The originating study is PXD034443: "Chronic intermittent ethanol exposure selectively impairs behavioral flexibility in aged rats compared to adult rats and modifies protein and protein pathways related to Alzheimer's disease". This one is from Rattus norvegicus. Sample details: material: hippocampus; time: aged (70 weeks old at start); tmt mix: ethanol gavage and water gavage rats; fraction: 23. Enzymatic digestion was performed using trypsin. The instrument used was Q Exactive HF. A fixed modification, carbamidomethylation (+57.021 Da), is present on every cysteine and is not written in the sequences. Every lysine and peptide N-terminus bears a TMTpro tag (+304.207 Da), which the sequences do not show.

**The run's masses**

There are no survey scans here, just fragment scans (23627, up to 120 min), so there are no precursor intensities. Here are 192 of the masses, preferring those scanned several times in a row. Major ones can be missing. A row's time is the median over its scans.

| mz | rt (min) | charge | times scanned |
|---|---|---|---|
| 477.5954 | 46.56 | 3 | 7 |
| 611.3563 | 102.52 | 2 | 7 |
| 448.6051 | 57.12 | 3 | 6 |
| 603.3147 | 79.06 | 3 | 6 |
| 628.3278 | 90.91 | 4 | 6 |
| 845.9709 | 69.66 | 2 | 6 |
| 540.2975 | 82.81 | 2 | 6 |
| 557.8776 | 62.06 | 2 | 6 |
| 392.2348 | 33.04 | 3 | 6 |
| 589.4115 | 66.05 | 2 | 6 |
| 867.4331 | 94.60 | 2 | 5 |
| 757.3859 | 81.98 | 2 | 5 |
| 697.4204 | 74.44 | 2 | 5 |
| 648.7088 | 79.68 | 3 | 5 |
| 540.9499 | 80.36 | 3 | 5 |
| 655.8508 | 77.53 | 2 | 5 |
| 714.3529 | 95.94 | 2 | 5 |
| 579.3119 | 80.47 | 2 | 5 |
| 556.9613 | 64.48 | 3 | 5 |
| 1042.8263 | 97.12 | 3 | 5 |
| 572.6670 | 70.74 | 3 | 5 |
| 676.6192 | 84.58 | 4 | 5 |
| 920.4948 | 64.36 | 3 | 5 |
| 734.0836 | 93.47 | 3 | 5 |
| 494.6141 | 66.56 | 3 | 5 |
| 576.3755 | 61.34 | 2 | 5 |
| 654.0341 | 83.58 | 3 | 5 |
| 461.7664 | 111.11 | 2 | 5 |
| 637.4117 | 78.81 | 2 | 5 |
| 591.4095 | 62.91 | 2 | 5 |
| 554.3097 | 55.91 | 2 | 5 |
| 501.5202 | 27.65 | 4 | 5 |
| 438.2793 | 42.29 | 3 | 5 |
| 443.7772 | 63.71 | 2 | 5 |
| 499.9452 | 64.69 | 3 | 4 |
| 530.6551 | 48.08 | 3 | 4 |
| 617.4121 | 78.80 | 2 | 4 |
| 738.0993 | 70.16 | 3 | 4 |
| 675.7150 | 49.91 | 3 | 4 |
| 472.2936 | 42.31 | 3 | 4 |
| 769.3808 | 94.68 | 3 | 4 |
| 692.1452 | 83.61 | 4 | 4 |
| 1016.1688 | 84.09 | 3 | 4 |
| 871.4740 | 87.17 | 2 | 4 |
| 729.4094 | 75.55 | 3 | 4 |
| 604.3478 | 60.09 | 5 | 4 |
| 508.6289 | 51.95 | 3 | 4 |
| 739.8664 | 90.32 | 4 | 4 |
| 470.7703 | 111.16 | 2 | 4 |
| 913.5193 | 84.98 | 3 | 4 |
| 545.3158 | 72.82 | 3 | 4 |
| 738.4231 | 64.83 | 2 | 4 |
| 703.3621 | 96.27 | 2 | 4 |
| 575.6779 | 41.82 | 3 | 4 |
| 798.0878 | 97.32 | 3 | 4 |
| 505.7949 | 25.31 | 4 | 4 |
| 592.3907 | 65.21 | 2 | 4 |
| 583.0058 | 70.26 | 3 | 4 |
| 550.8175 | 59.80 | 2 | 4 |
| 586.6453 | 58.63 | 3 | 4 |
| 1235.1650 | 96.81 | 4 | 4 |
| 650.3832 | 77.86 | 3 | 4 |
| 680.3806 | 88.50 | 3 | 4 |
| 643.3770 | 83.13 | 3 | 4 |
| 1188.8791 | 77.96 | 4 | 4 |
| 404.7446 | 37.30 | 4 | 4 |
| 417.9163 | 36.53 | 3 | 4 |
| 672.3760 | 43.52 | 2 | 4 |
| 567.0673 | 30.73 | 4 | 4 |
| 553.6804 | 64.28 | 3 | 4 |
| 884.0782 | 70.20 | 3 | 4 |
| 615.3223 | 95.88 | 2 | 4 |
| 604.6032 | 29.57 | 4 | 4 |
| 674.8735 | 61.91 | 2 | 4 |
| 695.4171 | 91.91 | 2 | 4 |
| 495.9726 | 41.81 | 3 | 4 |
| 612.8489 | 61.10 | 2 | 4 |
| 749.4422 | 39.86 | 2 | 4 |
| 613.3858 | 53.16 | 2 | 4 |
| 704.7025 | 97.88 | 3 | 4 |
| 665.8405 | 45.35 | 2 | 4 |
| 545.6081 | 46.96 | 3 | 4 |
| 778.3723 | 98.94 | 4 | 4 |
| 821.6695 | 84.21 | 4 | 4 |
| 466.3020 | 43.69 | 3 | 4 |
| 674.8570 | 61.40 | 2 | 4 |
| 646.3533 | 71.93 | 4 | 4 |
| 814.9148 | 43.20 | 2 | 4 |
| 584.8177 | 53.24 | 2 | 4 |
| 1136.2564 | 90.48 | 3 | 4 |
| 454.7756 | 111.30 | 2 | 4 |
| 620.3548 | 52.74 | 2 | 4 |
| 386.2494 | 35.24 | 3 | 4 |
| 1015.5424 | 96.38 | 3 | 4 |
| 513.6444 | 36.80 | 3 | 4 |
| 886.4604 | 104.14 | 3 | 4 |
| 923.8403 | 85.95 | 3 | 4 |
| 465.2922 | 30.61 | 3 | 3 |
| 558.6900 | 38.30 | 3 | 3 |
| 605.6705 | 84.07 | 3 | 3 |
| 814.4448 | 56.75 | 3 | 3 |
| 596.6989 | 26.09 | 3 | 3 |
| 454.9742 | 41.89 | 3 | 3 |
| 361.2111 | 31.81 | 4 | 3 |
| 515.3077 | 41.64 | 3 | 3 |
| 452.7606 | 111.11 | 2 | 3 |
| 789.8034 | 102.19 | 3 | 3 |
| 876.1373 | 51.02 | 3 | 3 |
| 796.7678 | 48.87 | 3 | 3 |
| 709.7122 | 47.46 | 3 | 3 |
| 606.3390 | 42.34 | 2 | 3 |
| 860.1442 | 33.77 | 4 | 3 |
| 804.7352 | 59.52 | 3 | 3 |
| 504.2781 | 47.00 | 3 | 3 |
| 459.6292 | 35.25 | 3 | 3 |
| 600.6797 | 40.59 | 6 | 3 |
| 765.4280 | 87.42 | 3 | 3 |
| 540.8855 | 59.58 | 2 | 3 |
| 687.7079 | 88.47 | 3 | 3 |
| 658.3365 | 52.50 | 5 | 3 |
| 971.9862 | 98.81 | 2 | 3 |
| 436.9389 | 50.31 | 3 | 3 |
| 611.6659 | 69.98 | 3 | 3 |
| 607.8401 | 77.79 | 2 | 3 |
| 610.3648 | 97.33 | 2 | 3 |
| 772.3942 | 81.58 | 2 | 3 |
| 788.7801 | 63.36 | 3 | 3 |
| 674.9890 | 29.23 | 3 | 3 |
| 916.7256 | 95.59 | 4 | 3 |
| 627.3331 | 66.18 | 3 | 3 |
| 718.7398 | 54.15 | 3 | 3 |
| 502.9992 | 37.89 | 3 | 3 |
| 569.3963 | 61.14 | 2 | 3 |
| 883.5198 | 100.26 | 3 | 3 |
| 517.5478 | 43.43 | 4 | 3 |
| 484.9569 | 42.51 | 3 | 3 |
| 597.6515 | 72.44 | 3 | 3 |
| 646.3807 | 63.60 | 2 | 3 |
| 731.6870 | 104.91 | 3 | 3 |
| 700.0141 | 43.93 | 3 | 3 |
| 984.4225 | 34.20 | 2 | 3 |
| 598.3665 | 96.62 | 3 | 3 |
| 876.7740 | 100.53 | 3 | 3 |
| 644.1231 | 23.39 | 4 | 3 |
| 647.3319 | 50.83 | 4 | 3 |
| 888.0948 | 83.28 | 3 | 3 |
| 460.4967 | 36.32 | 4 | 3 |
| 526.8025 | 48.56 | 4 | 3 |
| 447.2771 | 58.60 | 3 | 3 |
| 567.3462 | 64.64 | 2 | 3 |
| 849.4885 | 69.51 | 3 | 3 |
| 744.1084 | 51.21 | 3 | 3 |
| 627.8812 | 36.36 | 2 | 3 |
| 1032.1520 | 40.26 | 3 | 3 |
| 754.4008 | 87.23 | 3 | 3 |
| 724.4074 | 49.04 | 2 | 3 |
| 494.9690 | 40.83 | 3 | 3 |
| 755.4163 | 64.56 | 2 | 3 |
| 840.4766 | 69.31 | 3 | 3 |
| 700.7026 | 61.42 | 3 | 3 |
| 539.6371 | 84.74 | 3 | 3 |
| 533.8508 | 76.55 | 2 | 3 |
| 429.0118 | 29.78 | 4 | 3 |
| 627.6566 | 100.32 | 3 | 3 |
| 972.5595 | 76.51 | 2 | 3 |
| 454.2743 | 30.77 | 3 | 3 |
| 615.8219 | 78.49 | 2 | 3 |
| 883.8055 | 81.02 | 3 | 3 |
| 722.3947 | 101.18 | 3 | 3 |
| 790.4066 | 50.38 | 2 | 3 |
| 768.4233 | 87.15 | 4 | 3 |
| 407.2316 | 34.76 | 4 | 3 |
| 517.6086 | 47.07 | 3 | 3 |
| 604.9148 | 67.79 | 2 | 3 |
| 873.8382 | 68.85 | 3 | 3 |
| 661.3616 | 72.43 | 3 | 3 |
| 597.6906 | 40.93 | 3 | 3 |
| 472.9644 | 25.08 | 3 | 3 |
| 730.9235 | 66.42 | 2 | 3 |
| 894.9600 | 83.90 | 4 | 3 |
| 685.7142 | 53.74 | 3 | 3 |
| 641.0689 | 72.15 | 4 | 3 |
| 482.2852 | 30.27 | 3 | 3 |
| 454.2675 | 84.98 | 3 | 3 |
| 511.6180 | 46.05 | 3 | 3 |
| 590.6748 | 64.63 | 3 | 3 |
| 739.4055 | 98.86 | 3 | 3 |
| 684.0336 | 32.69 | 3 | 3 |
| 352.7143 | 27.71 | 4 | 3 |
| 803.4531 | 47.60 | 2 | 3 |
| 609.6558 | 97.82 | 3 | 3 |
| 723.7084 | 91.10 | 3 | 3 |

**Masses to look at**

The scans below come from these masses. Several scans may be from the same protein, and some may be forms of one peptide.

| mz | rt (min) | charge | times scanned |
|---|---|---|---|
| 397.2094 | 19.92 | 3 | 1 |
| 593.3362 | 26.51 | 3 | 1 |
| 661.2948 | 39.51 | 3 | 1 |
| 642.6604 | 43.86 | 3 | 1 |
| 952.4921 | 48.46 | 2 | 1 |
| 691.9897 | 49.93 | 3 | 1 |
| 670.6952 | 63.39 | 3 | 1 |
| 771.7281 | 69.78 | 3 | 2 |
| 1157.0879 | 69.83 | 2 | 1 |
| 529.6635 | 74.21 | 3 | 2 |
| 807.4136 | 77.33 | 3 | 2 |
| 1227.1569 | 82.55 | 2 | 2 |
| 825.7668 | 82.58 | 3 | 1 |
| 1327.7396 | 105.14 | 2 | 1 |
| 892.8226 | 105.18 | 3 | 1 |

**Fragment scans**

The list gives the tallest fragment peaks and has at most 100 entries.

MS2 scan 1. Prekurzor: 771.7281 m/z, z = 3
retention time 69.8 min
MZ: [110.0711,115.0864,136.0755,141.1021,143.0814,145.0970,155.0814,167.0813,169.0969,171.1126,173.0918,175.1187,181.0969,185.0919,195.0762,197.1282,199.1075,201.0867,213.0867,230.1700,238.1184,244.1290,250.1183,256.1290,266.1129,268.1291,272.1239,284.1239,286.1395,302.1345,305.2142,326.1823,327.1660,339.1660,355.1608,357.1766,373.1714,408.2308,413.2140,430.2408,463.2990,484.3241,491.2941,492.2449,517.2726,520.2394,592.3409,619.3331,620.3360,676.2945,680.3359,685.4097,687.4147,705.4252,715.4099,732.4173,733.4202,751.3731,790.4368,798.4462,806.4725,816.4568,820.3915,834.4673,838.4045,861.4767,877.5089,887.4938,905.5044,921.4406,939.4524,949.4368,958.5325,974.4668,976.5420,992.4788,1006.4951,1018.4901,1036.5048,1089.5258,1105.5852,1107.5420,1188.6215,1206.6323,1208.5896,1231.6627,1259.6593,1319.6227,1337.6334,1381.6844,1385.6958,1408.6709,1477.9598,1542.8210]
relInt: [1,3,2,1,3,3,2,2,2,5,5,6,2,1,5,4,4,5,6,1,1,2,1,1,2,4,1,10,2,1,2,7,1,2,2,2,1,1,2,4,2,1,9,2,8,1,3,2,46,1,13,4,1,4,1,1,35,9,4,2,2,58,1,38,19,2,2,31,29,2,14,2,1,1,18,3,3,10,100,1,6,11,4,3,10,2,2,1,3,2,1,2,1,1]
Sequences that fit: {"WEITAAETAPTSAYSSPAR": "confident, 99%"}
Protein: Heat shock 70 kDa protein 12A (Hspa12a, A0A8I6A691)
Peak identities: {"y10": 1036.5048, "b4-H2O": 816.4568, "b2": 620.3360, "b4": 834.4673, "b3": 733.4202, "b5-H2O": 887.4938, "b5": 905.5044, "y8": 838.4045, "b6": 976.5420, "y9": 939.4524, "y6": 680.3359, "y11": 1107.5420, "int. AET-H2O": 284.1239, "y10-H2O": 1018.4901, "y12": 1208.5896, "b1": 491.2941, "y7": 751.3731, "y5": 517.2726, "y3-NH3": 326.1823, "b7": 1105.5852, "y1": 175.1187, "int. PT-CO": 171.1126, "int. AE": 201.0867, "int. TA": 173.0918, "b8-H2O": 1188.6215, "y4": 430.2408, "a3": 705.4252, "int. PTS-H2O": 268.1291, "int. PT": 199.1075, "y13": 1337.6334, "a2": 592.3409, "b8": 1206.6323, "int. AA": 143.0814, "int. AA-CO": 115.0864, "int. TA-CO": 145.0970, "int. APTS": 357.1766, "a5": 877.5089, "int. PT-H2O": 181.0969, "imm. Y": 136.0755, "int. TA-H2O": 155.0814, "a1": 463.2990, "b9-H2O": 1259.6593, "whole tag": 305.2142, "y4-NH3": 413.2140, "int. SP-H2O": 167.0813, "a4": 806.4725, "int. TAA": 244.1290, "y14": 1408.6709, "int. PTS": 286.1395, "int. AP": 169.0969, "y9-H2O": 921.4406, "int. AP-CO": 141.1021, "y8-H2O": 820.3915, "int. AET": 302.1345, "int. PTSAY": 520.2394, "b3-H2O": 715.4099, "int. SP": 185.0919, "int. SPA-H2O": 238.1184, "b6-H2O": 958.5325, "y13-H2O": 1319.6227, "int. AAE": 272.1239, "int. SPA": 256.1290, "int. TAAE": 373.1714, "y11-H2O": 1089.5258}

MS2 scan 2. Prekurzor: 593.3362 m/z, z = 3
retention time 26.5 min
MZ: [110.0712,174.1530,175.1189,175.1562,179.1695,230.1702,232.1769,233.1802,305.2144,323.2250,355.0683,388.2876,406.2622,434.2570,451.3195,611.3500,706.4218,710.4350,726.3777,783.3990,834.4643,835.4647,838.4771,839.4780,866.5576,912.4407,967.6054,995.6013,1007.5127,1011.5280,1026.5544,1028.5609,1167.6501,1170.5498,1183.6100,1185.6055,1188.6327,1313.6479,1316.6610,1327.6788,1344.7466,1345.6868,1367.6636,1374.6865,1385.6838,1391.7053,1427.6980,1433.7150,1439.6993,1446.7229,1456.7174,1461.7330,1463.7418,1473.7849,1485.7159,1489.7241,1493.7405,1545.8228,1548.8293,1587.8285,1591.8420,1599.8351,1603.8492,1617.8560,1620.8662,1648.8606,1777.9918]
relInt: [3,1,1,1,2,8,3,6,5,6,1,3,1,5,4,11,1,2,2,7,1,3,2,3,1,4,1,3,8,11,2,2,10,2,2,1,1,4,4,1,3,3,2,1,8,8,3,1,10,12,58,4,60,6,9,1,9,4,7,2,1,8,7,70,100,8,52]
Sequences that fit: {"EKEGDCK": "probable, 90%"}
Protein: Laminin subunit alpha 2 (Lama2, A0A8I5ZPP7)
Peak identities: {"prec": 1777.9918, "y2": 611.3500, "b5": 1167.6501, "y4": 783.3990, "whole tag": 305.2144, "b1": 434.2570, "y5": 912.4407, "y1": 451.3195, "b3": 995.6013, "y6": 1344.7466, "y3": 726.3777, "b2": 866.5576, "a1": 406.2622, "b6": 1327.6788, "a3": 967.6054}

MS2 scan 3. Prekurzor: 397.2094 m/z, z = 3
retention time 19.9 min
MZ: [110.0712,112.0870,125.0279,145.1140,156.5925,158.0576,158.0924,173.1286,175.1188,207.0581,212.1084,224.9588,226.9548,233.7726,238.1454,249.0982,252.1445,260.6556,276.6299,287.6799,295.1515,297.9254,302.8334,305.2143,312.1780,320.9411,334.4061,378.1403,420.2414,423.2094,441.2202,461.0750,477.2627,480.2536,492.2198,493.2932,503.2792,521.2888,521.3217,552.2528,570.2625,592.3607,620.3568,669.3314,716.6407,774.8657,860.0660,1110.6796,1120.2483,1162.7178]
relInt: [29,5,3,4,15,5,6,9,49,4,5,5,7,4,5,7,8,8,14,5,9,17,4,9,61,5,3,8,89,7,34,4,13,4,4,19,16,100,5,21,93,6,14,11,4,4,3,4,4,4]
Sequences that fit: {"DTVEEHR": "confident, 99%"}
Protein: Tryptophan--tRNA ligase, cytoplasmic (Wars1, Q6P7B0)
Peak identities: {"b2": 521.2888, "y4": 570.2625, "b1": 420.2414, "y2": 312.1780, "y1": 175.1188, "y3": 441.2202, "imm. H": 110.0712, "y4-H2O": 552.2528, "a2": 493.2932, "b2-H2O": 503.2792, "y2²⁺": 156.5925, "y4-H2O²⁺": 276.6299, "b3": 620.3568, "y5": 669.3314, "y2-NH3": 295.1515, "whole tag": 305.2143, "y3-H2O": 423.2094, "a3": 592.3607, "y1-NH3": 158.0924, "y3-H2O²⁺": 212.1084, "imm. R-NH3": 112.0870}

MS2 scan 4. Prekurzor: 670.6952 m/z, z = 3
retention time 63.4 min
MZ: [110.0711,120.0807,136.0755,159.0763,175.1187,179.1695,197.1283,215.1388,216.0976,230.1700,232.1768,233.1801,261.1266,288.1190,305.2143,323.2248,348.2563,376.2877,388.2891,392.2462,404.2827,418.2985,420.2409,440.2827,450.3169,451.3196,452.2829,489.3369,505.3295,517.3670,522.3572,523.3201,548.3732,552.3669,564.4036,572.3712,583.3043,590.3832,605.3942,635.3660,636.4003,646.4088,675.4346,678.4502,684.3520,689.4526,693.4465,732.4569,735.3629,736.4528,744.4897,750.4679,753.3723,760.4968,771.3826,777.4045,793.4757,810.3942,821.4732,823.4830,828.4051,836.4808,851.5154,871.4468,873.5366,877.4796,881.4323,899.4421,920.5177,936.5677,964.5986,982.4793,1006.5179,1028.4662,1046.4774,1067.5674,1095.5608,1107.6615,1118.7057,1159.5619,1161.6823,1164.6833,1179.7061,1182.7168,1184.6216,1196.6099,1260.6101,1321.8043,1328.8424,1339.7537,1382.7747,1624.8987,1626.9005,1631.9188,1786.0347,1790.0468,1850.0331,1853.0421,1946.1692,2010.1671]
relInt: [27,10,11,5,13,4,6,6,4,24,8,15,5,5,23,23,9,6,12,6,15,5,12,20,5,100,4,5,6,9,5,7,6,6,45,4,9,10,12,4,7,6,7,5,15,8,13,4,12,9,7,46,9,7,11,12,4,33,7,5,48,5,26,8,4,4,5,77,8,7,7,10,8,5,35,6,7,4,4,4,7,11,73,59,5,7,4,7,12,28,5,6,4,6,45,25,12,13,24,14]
Sequences that fit: {"DYTSGAM(ox)LTGELK": "confident, 99%"}
Protein: Tryptophan--tRNA ligase, cytoplasmic (Wars1, Q6P7B0)
Peak identities: {"y1": 451.3196, "b6": 899.4421, "b5": 828.4051, "y4": 750.4679, "y2": 564.4036, "b7": 1046.4774, "b5-H2O": 810.3942, "y5": 851.5154, "whole tag": 305.2143, "b3": 684.3520, "y3": 693.4465, "b1": 420.2409, "b4": 771.3826, "imm. Y": 136.0755, "b7-CH4SO": 982.4793, "b2": 583.3043, "b4-H2O": 753.3723, "a6": 871.4468, "y3-H2O": 675.4346, "b9-CH4SO": 1196.6099, "b8-CH4SO": 1095.5608, "y6": 964.5986, "a1": 392.2462, "b6-H2O": 881.4323, "int. TGE": 288.1190, "b7-H2O": 1028.4662, "b9": 1260.6101, "y4-H2O": 732.4569, "int. SGA": 216.0976, "b8": 1159.5619}

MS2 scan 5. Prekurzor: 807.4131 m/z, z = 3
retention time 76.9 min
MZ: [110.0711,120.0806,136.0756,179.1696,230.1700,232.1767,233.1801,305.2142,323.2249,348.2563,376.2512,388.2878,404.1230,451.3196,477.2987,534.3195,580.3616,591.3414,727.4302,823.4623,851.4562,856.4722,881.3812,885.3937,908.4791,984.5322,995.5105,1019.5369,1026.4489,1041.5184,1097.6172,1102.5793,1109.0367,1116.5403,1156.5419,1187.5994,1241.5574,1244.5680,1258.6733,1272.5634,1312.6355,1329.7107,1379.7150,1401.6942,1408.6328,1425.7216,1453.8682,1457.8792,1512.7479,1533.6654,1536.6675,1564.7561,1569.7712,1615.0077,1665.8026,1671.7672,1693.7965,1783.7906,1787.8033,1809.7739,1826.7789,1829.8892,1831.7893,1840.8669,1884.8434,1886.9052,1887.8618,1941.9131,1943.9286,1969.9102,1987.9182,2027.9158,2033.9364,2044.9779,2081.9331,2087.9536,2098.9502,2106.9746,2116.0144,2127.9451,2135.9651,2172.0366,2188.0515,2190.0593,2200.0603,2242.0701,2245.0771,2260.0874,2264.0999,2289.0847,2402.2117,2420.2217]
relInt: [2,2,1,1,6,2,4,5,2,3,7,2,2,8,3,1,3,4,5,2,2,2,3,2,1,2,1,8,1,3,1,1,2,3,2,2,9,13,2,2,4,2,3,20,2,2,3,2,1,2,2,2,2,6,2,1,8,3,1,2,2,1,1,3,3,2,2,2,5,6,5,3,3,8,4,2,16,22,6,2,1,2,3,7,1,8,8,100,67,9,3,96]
Sequences that fit: {"ATGGPYGSLGVDYEFEK and a sodium ion in place of a proton (+21.982 Da), position not fixed by the fragments": "probable, 90%"}
Protein: Heat shock 70 kDa protein 12A (Hspa12a, A0A8I6A691)
Peak identities: {"prec": 2420.2217, "b12": 1401.6942, "y5": 1019.5369, "y1": 451.3196, "b14": 1693.7965, "y16": 2044.9779, "b1": 376.2512, "b16": 1969.9102, "whole tag": 305.2142, "y3": 727.4302, "y15": 1943.9286, "b4": 591.3414, "y8": 1312.6355, "y2": 580.3616, "b2": 477.2987, "a1": 348.2563, "b15": 1840.8669, "y11": 1569.7712, "a14": 1665.8026, "imm. F": 120.0806, "y4": 856.4722, "y6": 1156.5419, "y9": 1425.7216, "a6": 823.4623, "a16": 1941.9131, "b13": 1564.7561, "y14": 1886.9052, "b6": 851.4562, "y13": 1829.8892, "imm. Y": 136.0756, "b8": 995.5105, "b7": 908.4791, "b3": 534.3195, "y10": 1512.7479}

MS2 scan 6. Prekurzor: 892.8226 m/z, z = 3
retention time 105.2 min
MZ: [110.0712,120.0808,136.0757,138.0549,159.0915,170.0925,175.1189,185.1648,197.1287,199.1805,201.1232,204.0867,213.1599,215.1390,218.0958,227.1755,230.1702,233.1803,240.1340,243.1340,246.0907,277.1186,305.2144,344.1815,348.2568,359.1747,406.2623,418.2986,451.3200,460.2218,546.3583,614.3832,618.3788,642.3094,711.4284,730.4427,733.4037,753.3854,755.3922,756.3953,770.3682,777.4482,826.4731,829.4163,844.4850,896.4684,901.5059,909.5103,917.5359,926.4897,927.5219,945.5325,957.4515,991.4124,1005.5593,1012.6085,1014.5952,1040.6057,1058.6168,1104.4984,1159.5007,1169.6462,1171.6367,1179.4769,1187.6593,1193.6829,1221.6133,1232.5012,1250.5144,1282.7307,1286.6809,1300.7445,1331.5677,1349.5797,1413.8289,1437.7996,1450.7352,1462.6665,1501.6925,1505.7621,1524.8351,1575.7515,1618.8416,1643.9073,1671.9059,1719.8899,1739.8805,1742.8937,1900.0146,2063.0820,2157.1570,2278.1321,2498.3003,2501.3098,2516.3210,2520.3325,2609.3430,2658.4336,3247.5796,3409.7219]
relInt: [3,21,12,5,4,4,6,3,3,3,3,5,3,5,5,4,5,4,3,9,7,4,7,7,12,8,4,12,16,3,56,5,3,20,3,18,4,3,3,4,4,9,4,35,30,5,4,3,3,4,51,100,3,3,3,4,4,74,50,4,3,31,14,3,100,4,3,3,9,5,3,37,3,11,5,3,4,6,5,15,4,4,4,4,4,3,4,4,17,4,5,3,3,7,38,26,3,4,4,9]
Sequences that fit: unassigned

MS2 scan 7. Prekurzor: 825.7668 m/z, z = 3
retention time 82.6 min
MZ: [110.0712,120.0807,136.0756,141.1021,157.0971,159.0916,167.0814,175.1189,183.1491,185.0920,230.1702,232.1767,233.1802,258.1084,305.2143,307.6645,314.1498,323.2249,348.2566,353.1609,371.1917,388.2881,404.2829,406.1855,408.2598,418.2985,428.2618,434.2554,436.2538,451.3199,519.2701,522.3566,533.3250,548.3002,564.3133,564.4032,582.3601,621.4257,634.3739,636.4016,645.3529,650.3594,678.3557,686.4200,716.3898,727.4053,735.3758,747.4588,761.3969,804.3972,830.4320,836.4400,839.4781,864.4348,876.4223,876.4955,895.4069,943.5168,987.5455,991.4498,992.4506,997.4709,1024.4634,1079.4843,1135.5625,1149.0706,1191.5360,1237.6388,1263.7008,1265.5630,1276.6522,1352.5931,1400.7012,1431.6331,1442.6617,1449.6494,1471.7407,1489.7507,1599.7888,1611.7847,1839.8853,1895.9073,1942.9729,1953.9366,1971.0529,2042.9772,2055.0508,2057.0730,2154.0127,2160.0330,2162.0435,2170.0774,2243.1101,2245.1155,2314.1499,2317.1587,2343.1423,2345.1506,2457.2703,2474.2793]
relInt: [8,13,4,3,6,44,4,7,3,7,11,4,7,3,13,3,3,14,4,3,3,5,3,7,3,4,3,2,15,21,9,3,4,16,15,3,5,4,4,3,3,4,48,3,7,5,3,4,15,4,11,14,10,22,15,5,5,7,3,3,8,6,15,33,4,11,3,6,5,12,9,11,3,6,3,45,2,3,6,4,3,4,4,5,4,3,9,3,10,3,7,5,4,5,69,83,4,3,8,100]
Sequences that fit: {"DLTLEQAYSYTVENAK plus a sodium ion in place of a proton (+21.982 Da), site not determined": "possible, 40%"}
Protein: Tryptophan--tRNA ligase, cytoplasmic (Wars1, Q6P7B0), if the peptide is right
Peak identities: {"y1": 451.3199, "whole tag": 305.2143, "y8": 1237.6388, "y11": 1599.7888, "b5": 876.4955, "b14": 1953.9366, "b4": 747.4588, "imm. Y": 136.0756, "b3": 634.3739, "b2": 533.3250, "y14": 1942.9729, "y9": 1400.7012, "b13": 1839.8853, "y6": 987.5455, "y3": 636.4016, "y2": 522.3566, "y10": 1471.7407}

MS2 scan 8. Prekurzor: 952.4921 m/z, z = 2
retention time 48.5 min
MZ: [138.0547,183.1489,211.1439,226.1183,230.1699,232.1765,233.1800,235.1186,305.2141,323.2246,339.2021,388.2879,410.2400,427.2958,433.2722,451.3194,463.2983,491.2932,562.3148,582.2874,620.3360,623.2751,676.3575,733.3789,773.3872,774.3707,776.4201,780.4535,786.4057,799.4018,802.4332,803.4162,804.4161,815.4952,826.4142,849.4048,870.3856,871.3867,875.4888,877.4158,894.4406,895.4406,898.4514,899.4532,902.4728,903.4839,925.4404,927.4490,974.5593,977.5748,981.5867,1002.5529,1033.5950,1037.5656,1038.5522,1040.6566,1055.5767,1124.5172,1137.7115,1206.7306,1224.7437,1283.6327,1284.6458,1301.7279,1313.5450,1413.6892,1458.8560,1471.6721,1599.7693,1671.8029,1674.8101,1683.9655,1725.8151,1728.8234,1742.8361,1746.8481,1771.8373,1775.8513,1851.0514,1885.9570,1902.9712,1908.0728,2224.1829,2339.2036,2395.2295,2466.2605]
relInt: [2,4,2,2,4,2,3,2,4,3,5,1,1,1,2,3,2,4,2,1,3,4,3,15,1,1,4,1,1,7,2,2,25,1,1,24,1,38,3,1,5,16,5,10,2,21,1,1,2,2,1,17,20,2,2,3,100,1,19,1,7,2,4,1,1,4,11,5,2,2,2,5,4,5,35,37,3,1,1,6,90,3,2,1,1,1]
Sequences that fit: {"WEGGDPGVSNQK with a sodium ion in place of a proton (+21.982 Da); the site is not settled": "possible, 40%"}
Protein: Heat shock 70 kDa protein 12A (Hspa12a, A0A8I6A691), if the peptide is right
Peak identities: {"b5": 871.3867, "y7": 1033.5950, "y10": 1284.6458, "whole tag": 305.2141, "y11": 1413.6892, "b1": 491.2932, "y1": 451.3194, "b2": 620.3360, "a1": 463.2983, "y4": 780.4535}

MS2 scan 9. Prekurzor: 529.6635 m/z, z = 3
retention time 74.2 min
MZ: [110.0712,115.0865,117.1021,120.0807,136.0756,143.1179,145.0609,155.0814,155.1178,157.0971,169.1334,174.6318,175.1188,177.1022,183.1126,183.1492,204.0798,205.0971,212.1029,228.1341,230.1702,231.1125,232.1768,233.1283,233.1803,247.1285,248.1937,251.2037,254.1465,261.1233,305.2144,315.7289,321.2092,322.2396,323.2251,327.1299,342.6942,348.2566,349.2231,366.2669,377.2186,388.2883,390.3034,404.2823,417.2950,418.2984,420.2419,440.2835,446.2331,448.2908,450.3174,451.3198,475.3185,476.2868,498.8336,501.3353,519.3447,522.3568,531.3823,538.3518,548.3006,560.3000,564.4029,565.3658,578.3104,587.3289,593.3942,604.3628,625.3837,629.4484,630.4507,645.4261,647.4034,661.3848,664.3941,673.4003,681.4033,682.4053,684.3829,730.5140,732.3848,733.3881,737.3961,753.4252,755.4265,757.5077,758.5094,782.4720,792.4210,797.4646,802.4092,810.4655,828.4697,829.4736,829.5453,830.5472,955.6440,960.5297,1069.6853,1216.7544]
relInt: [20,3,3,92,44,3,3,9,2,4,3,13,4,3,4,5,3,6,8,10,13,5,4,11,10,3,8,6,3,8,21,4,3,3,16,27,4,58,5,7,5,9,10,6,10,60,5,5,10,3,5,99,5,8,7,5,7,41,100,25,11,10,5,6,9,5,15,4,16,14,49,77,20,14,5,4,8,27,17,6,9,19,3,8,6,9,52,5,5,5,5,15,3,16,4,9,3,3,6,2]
Sequences that fit: {"LIVQFGSSK": "confident, 99%"}
Protein: Tryptophan--tRNA ligase, cytoplasmic (Wars1, Q6P7B0)
Peak identities: {"b2": 531.3823, "y1": 451.3198, "imm. F": 120.0807, "b1": 418.2984, "b4": 758.5094, "b3": 630.4507, "y4": 682.4053, "y2": 538.3518, "whole tag": 305.2144, "y3": 625.3837, "y5": 829.4736, "a1": 390.3034, "a4": 730.5140, "y4-H2O": 664.3941}

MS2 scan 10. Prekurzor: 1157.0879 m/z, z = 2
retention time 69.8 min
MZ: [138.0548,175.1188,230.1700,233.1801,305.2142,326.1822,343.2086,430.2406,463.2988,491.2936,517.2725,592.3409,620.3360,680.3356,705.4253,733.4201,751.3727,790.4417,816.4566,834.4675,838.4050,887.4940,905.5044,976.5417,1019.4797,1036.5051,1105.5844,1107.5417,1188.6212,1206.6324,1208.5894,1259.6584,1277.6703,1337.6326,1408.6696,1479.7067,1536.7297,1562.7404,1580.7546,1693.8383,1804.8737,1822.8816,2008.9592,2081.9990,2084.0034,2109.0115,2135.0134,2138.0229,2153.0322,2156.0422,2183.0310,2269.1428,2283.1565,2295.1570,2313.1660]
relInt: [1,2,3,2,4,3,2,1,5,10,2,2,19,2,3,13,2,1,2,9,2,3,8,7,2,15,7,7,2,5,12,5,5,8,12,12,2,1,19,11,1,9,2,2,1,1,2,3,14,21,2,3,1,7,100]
The same neutral mass as scan 1, in a different charge state and at about the same time. The peaks in common include scan 1's y6, y7, y8, y10, y11, y12, y13 and y14.
Sequences that fit: {"WEITAAETAPTSAYSSPAR": "confident, 99%"}
Protein: Heat shock 70 kDa protein 12A (Hspa12a, A0A8I6A691)
Peak identities: {"prec": 2313.1660, "b2": 620.3360, "y16": 1580.7546, "y10": 1036.5051, "b3": 733.4201, "y15": 1479.7067, "y14": 1408.6696, "y12": 1208.5894, "y17": 1693.8383, "b1": 491.2936, "y18": 1822.8816, "b4": 834.4675, "y13": 1337.6326, "b5": 905.5044, "b6": 976.5417, "y11": 1107.5417, "b7": 1105.5844, "a1": 463.2988, "b9": 1277.6703, "b9-H2O": 1259.6584, "b8": 1206.6324, "whole tag": 305.2142, "b5-H2O": 887.4940, "a3": 705.4253, "y3-NH3": 326.1822, "a2": 592.3409, "y1": 175.1188, "b8-H2O": 1188.6212, "y3": 343.2086, "y8": 838.4050, "y6": 680.3356, "b4-H2O": 816.4566, "y10-NH3": 1019.4797, "y5": 517.2725, "y7": 751.3727, "y4": 430.2406, "y18-H2O": 1804.8737, "y16-H2O": 1562.7404}

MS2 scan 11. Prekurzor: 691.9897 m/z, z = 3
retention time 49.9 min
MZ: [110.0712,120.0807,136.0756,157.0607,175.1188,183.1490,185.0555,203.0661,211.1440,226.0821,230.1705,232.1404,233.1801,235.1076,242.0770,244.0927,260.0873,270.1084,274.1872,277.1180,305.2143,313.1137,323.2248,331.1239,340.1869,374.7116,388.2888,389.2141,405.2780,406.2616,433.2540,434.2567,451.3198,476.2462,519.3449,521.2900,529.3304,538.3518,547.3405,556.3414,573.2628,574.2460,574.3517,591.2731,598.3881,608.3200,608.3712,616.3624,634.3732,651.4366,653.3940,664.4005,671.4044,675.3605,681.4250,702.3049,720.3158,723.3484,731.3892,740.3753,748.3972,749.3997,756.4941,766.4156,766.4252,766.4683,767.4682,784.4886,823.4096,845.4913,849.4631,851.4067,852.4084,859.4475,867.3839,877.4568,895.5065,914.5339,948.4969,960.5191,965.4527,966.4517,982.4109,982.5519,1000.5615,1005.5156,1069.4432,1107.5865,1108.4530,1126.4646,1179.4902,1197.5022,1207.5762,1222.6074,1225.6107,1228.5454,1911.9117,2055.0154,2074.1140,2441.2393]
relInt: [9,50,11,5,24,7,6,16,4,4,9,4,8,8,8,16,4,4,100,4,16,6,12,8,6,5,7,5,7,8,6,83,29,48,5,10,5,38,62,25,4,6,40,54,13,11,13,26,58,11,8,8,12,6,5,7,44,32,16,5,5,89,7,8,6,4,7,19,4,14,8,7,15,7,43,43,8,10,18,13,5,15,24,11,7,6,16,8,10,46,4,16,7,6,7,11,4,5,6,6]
Sequences that fit: {"ELSDQAGSDFEN(deam)SDVR": "confident, 99%"}
Protein: Heat shock 70 kDa protein 12A (Hspa12a, A0A8I6A691)
Peak identities: {"y2": 274.1872, "b4": 749.3997, "b1": 434.2567, "b2": 547.3405, "b3": 634.3732, "y5": 591.2731, "imm. F": 120.0807, "y4": 476.2462, "y10": 1126.4646, "y6": 720.3158, "y7": 867.3839, "b5": 877.4568, "b3-H2O": 616.3624, "y1": 175.1188, "y8": 982.4109, "b6": 948.4969, "int. SD": 203.0661, "y9": 1069.4432, "int. DQ": 244.0927, "b4-H2O": 731.3892, "y11": 1197.5022, "whole tag": 305.2143, "y10-H2O": 1108.4530, "a5": 849.4631, "a1": 406.2616, "int. GSD-H2O": 242.0770, "int. SDQ": 331.1239, "b9": 1207.5762, "y6-H2O": 702.3049, "b5-H2O": 859.4475, "int. SDQ-H2O": 313.1137, "y5-NH3": 574.2460, "b7": 1005.5156, "int. SD-H2O": 185.0555, "a2": 519.3449, "b2-H2O": 529.3304, "y3": 389.2141, "y5-H2O": 573.2628, "y11-H2O": 1179.4902, "int. FE": 277.1180, "int. GSD": 260.0873}

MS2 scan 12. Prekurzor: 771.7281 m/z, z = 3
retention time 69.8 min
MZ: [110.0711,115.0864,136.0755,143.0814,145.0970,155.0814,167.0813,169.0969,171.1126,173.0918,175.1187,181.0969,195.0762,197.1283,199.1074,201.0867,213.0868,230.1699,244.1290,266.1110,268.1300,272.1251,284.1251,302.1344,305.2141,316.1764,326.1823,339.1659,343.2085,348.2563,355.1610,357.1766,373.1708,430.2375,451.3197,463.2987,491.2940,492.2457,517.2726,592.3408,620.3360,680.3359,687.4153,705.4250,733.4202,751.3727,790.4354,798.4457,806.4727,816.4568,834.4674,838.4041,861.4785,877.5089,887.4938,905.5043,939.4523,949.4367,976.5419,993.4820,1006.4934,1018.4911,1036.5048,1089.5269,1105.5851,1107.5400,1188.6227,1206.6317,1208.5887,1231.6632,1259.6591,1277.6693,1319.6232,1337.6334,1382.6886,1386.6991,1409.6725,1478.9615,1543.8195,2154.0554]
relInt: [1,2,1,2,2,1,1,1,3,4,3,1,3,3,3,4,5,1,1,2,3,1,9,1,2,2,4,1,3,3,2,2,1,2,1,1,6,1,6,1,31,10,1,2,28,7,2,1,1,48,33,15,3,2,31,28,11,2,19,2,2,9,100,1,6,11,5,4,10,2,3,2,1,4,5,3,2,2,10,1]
The same precursor as scan 1 and at about the same time. The peaks in common include that scan's y6, y7, y8, y9, y10, y11, y12 and y13.
Sequences that fit: {"WEITAAETAPTSAYSSPAR": "confident, 99%"}
Protein: Heat shock 70 kDa protein 12A (Hspa12a, A0A8I6A691)
Peak identities: {"y10": 1036.5048, "b4-H2O": 816.4568, "b4": 834.4674, "b2": 620.3360, "b5-H2O": 887.4938, "b5": 905.5043, "b3": 733.4202, "b6": 976.5419, "y8": 838.4041, "y11": 1107.5400, "y9": 939.4523, "y6": 680.3359, "y12": 1208.5887, "int. AET-H2O": 284.1251, "y10-H2O": 1018.4911, "y7": 751.3727, "b1": 491.2940, "b7": 1105.5851, "y5": 517.2726, "b8-H2O": 1188.6227, "y13": 1337.6334, "y3-NH3": 326.1823, "int. AE": 201.0867, "b8": 1206.6317, "int. TA": 173.0918, "int. PT-CO": 171.1126, "y1": 175.1187, "b9-H2O": 1259.6591, "y3": 343.2085, "int. PT": 199.1074, "a3": 705.4250, "int. AA": 143.0814, "y4": 430.2375, "int. APTS": 357.1766, "a5": 877.5089, "whole tag": 305.2141, "int. TA-CO": 145.0970, "int. AA-CO": 115.0864, "b9": 1277.6693, "a2": 592.3408, "imm. Y": 136.0755, "int. PT-H2O": 181.0969, "a1": 463.2987, "int. AAE": 272.1251, "a4": 806.4727, "int. TA-H2O": 155.0814, "y13-H2O": 1319.6232, "int. TAA": 244.1290, "int. AET": 302.1344, "int. TAAE": 373.1708, "int. AP": 169.0969, "y11-H2O": 1089.5269}

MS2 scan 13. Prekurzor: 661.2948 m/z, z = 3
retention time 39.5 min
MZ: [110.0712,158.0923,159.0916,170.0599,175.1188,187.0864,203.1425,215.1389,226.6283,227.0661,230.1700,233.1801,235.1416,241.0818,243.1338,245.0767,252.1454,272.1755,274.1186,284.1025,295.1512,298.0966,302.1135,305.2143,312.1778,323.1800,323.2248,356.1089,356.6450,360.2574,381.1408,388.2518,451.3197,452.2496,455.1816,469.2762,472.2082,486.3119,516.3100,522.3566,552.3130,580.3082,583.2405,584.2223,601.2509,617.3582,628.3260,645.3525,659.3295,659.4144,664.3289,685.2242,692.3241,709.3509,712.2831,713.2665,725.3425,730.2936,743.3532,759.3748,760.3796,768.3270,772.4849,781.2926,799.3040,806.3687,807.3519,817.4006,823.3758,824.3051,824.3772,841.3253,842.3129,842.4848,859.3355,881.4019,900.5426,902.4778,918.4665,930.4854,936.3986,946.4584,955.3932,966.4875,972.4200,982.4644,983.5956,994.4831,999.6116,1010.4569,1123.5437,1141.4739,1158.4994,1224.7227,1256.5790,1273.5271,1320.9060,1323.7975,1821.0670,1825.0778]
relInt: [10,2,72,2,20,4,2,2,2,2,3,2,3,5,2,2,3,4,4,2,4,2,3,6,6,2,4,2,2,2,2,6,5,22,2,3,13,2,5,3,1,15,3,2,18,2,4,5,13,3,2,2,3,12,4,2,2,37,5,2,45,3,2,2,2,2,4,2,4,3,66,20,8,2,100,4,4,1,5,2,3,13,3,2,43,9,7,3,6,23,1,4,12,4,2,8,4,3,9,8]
Sequences that fit: {"M(ox)QEDWIEEECHR": "confident, 99%"}
Protein: Syntaphilin (Snph, B5DF41)
Peak identities: {"y6": 859.3355, "imm. W": 159.0916, "b4": 824.3772, "b4-CH4SO": 760.3796, "y7": 972.4200, "y5": 730.2936, "b5": 1010.4569, "b1": 452.2496, "y6-H2O": 841.3253, "y1": 175.1188, "y4": 601.2509, "b2": 580.3082, "b5-CH4SO": 946.4584, "y3": 472.2082, "b3": 709.3509, "y8": 1158.4994, "imm. H": 110.0712, "a5": 982.4644, "y9": 1273.5271, "y6-NH3": 842.3129, "y2": 312.1778, "whole tag": 305.2143, "b2-CH4SO": 516.3100, "b3-CH4SO": 645.3525, "y5-H2O": 712.2831, "int. DW-CO": 274.1186, "b4-NH3": 807.3519, "y2-NH3": 295.1512, "y8-NH3": 1141.4739, "y4-H2O": 583.2405, "int. DW": 302.1135, "y7-NH3": 955.3932, "b3-NH3": 692.3241, "y3-NH3": 455.1816, "y5-NH3": 713.2665, "y5-H2O²⁺": 356.6450, "y1-NH3": 158.0923, "b4-H2O": 806.3687, "int. IE-CO": 215.1389, "int. IE": 243.1338, "int. CH": 298.0966, "int. ED-H2O": 227.0661, "int. ED": 245.0767, "y4-NH3": 584.2223, "a2": 552.3130, "b6": 1123.5437}

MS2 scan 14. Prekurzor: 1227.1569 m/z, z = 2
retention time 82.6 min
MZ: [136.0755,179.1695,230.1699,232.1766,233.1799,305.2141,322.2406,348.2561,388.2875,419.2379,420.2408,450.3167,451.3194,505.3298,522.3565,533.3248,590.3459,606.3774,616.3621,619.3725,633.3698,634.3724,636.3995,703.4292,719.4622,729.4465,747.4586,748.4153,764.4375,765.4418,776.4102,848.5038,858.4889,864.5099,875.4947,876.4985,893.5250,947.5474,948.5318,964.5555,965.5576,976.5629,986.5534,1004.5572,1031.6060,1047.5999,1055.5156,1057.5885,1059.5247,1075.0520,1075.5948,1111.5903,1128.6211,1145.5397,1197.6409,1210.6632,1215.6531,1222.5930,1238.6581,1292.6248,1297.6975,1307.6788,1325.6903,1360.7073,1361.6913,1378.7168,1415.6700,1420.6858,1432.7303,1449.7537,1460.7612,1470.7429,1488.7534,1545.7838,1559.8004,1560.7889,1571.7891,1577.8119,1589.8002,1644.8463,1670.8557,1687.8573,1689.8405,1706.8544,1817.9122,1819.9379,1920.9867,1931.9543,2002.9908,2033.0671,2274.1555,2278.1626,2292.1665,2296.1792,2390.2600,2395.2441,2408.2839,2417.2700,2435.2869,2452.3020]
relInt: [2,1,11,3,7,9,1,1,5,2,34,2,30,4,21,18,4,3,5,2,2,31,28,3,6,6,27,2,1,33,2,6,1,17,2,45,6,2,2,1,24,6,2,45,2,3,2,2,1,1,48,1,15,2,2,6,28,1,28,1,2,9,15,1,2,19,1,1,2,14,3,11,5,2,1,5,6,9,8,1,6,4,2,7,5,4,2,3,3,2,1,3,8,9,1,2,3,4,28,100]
Sequences that fit: {"DLTLEQAYSYTVENAK": "confident, 99%"}
Protein: Tryptophan--tRNA ligase, cytoplasmic (Wars1, Q6P7B0)
Peak identities: {"b7": 1075.5948, "b5": 876.4985, "b6": 1004.5572, "b1": 420.2408, "y4": 765.4418, "b3": 634.3724, "y1": 451.3194, "y3": 636.3995, "y8": 1215.6531, "b8": 1238.6581, "b4": 747.4586, "y6": 965.5576, "y2": 522.3565, "y9": 1378.7168, "b2": 533.3248, "y5": 864.5099, "y7": 1128.6211, "b9": 1325.6903, "y10": 1449.7537, "b10-H2O": 1470.7429, "b9-H2O": 1307.6788, "whole tag": 305.2141, "y11": 1577.8119, "b11": 1589.8002, "y12": 1706.8544, "a6": 976.5629, "b4-H2O": 729.4465, "a5": 848.5038, "b11-H2O": 1571.7891, "a4": 719.4622, "a8": 1210.6632, "b12-H2O": 1670.8557, "b10": 1488.7534, "b13": 1817.9122, "y11-NH3": 1560.7889, "b3-H2O": 616.3621, "a2": 505.3298, "y13": 1819.9379, "a7": 1047.5999, "b15": 2002.9908, "a3": 606.3774, "a10": 1460.7612, "b14": 1931.9543, "y8-H2O": 1197.6409, "y9-NH3": 1361.6913, "y3-NH3": 619.3725, "y4-NH3": 748.4153, "y14": 1920.9867, "imm. Y": 136.0755, "b7-H2O": 1057.5885, "y12-NH3": 1689.8405, "y6-NH3": 948.5318, "a9": 1297.6975, "b6-H2O": 986.5534, "y10-NH3": 1432.7303, "y6-H2O": 947.5474, "b5-H2O": 858.4889, "y9-H2O": 1360.7073, "y7-NH3": 1111.5903, "y11-H2O": 1559.8004}

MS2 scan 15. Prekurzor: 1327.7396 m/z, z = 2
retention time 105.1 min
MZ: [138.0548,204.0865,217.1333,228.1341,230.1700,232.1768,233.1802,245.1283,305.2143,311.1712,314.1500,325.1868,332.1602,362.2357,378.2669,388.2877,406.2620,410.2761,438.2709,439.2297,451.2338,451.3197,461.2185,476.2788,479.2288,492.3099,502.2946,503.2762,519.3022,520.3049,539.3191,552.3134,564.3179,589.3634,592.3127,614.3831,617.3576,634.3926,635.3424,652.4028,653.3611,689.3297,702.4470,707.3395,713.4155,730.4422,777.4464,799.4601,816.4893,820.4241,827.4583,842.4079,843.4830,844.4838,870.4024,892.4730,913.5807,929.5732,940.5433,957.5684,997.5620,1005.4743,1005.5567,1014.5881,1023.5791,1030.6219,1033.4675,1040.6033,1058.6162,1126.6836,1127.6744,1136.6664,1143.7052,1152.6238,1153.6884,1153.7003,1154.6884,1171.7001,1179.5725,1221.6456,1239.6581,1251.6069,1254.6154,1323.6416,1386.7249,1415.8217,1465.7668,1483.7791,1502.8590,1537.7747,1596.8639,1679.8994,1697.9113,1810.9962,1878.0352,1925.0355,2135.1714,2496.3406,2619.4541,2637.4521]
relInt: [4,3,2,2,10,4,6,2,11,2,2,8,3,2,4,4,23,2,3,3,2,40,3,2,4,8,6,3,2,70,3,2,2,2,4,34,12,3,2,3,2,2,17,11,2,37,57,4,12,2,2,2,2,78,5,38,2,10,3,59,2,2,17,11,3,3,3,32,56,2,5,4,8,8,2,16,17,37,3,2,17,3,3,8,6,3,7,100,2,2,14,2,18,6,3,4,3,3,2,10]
Sequences that fit: {"TNPLNITLPFSFIDYYK": "confident, 99%"}
Protein: Heat shock 70 kDa protein 12A (Hspa12a, A0A8I6A691)
Peak identities: {"y9": 1483.7791, "b5": 844.4838, "b2": 520.3049, "b6": 957.5684, "y3": 777.4464, "b7": 1058.6162, "y1": 451.3197, "y4": 892.4730, "b8": 1171.7001, "b4": 730.4422, "y2": 614.3831, "b7-H2O": 1040.6033, "b1": 406.2620, "y11": 1697.9113, "y7": 1239.6581, "a4": 702.4470, "y5": 1005.5567, "y10": 1596.8639, "a5": 816.4893, "b3": 617.3576, "whole tag": 305.2143, "int. PFSFID": 707.3395, "a6": 929.5732, "a8": 1143.7052, "a2": 492.3099, "y6": 1152.6238, "int. NPL": 325.1868, "y9-H2O": 1465.7668, "y8": 1386.7249, "b2-H2O": 502.2946, "y12": 1810.9962, "int. PFSFI": 592.3127, "y13": 1925.0355, "int. PFSF": 479.2288, "a1": 378.2669, "int. PFS": 332.1602, "int. PLNIT": 539.3191, "int. NPLN": 439.2297, "int. PLNI": 438.2709, "b2-NH3": 503.2762, "y15": 2135.1714, "int. PLNITL": 652.4028, "b14": 1878.0352, "b10": 1415.8217, "b6-NH3": 940.5433, "a7": 1030.6219, "int. PFS-H2O": 314.1500, "b4-NH3": 713.4155, "int. PF": 245.1283, "int. PF-CO": 217.1333, "b5-NH3": 827.4583, "b8-H2O": 1153.6884, "y11-H2O": 1679.8994, "int. LN": 228.1341, "y7-H2O": 1221.6456, "b11": 1502.8590, "a3": 589.3634}

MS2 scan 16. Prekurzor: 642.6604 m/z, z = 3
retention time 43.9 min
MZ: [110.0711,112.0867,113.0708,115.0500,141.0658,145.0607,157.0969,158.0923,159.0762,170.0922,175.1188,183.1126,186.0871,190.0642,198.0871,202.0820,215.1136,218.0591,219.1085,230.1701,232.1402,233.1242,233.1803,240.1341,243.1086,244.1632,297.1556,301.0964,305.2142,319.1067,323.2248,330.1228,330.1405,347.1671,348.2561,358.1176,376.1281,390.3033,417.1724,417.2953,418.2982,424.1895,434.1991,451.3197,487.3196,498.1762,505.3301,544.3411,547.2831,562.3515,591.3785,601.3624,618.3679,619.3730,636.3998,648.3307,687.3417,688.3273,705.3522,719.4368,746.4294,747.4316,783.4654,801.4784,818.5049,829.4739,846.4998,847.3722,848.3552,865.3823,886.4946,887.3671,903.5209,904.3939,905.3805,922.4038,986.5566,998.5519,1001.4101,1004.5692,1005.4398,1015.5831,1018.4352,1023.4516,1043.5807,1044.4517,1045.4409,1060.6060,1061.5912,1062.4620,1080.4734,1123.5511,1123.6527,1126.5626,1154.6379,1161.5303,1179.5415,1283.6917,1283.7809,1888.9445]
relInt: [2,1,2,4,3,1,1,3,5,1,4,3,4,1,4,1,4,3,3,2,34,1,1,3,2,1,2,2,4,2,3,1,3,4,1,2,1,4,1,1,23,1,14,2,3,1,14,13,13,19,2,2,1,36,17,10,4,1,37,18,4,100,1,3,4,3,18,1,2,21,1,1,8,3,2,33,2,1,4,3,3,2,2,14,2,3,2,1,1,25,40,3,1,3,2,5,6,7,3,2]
Sequences that fit: {"ISGGQVGTGCGTLSDGR": "confident, 99%"}
Protein: Reelin (Reln, P58751)
Peak identities: {"b5": 747.4316, "y11": 1080.4734, "y7": 705.3522, "b4": 619.3730, "y2": 232.1402, "y9": 922.4038, "y11-H2O": 1062.4620, "b1": 418.2982, "y8": 865.3823, "b3": 562.3515, "a5": 719.4368, "b6": 846.4998, "b2": 505.3301, "y10": 1023.4516, "y4": 434.1991, "y5": 547.2831, "b3-H2O": 544.3411, "y6": 648.3307, "b7": 903.5209, "y12": 1179.5415, "y12-H2O": 1161.5303, "int. GT": 159.0762, "y7-H2O": 687.3417, "y3": 347.1671, "a6": 818.5049, "y2-NH3": 215.1136, "int. GQ": 186.0871, "y1": 175.1188, "a1": 390.3033, "whole tag": 305.2142, "int. GG": 115.0500, "y3-NH3": 330.1405, "y10-H2O": 1005.4398, "y1-NH3": 158.0923, "y9-H2O": 904.3939, "b2-H2O": 487.3196, "int. GC": 218.0591, "b6-NH3": 829.4739, "b8": 1004.5692, "int. GT-H2O": 141.0658, "int. TGC": 319.1067, "b9-H2O": 1043.5807, "b8-H2O": 986.5566, "int. GGQ": 243.1086, "int. TGC-H2O": 301.0964, "b4-H2O": 601.3624, "a4": 591.3785, "y9-NH3": 905.3805, "y8-NH3": 848.3552, "y8-H2O": 847.3722, "y8-H2O²⁺": 424.1895, "b9": 1061.5912, "int. SG": 145.0607, "int. GTGC": 376.1281, "int. VG": 157.0969, "int. SGG": 202.0820, "y4-NH3": 417.1724, "y7-NH3": 688.3273, "b7-NH3": 886.4946, "imm. R-NH3": 112.0867, "int. GC-CO": 190.0642}

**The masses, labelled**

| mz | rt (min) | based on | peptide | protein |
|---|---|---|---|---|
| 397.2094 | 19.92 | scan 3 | DTVEEHR | Wars1 |
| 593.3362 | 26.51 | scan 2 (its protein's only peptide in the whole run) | EKEGDCK | Lama2 (rests on one peptide) |
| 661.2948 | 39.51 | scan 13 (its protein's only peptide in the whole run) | M(ox)QEDWIEEECHR | Snph (rests on one peptide) |
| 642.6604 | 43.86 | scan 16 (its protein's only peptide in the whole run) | ISGGQVGTGCGTLSDGR | Reln (rests on one peptide) |
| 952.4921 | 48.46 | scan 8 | WEGGDPGVSNQK plus a sodium ion in place of a proton (+21.982 Da), site not determined (only a guess) | Hspa12a, if the peptide is right |
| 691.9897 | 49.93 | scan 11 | ELSDQAGSDFEN(deam)SDVR | Hspa12a |
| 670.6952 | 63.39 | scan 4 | DYTSGAM(ox)LTGELK | Wars1 |
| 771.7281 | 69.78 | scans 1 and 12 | WEITAAETAPTSAYSSPAR | Hspa12a |
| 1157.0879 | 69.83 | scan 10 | WEITAAETAPTSAYSSPAR | Hspa12a |
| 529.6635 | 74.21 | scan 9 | LIVQFGSSK | Wars1 |
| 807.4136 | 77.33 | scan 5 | ATGGPYGSLGVDYEFEK plus a sodium ion in place of a proton (+21.982 Da), site not determined | Hspa12a |
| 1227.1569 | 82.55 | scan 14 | DLTLEQAYSYTVENAK | Wars1 |
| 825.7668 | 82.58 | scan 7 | DLTLEQAYSYTVENAK + a sodium ion in place of a proton (+21.982 Da) (site open) (only a guess) | Wars1, if the peptide is right |
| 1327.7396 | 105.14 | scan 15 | TNPLNITLPFSFIDYYK | Hspa12a |
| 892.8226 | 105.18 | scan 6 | unknown | - |

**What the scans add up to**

- Scans 1, 5, 10, 11, 12 and 15: 4 peptides of Heat shock 70 kDa protein 12A (Hspa12a, A0A8I6A691). These scans cover residues 25-43, 199-214, 357-373 and 414-430 of its 691 residues. Scan 8 may belong here too.
- Scans 3, 4, 9 and 14: 4 peptides of Tryptophan--tRNA ligase, cytoplasmic (Wars1, Q6P7B0). These scans cover residues 107-115, 209-224, 386-392 and 423-435 of its 481 residues. Scan 7 may belong here too.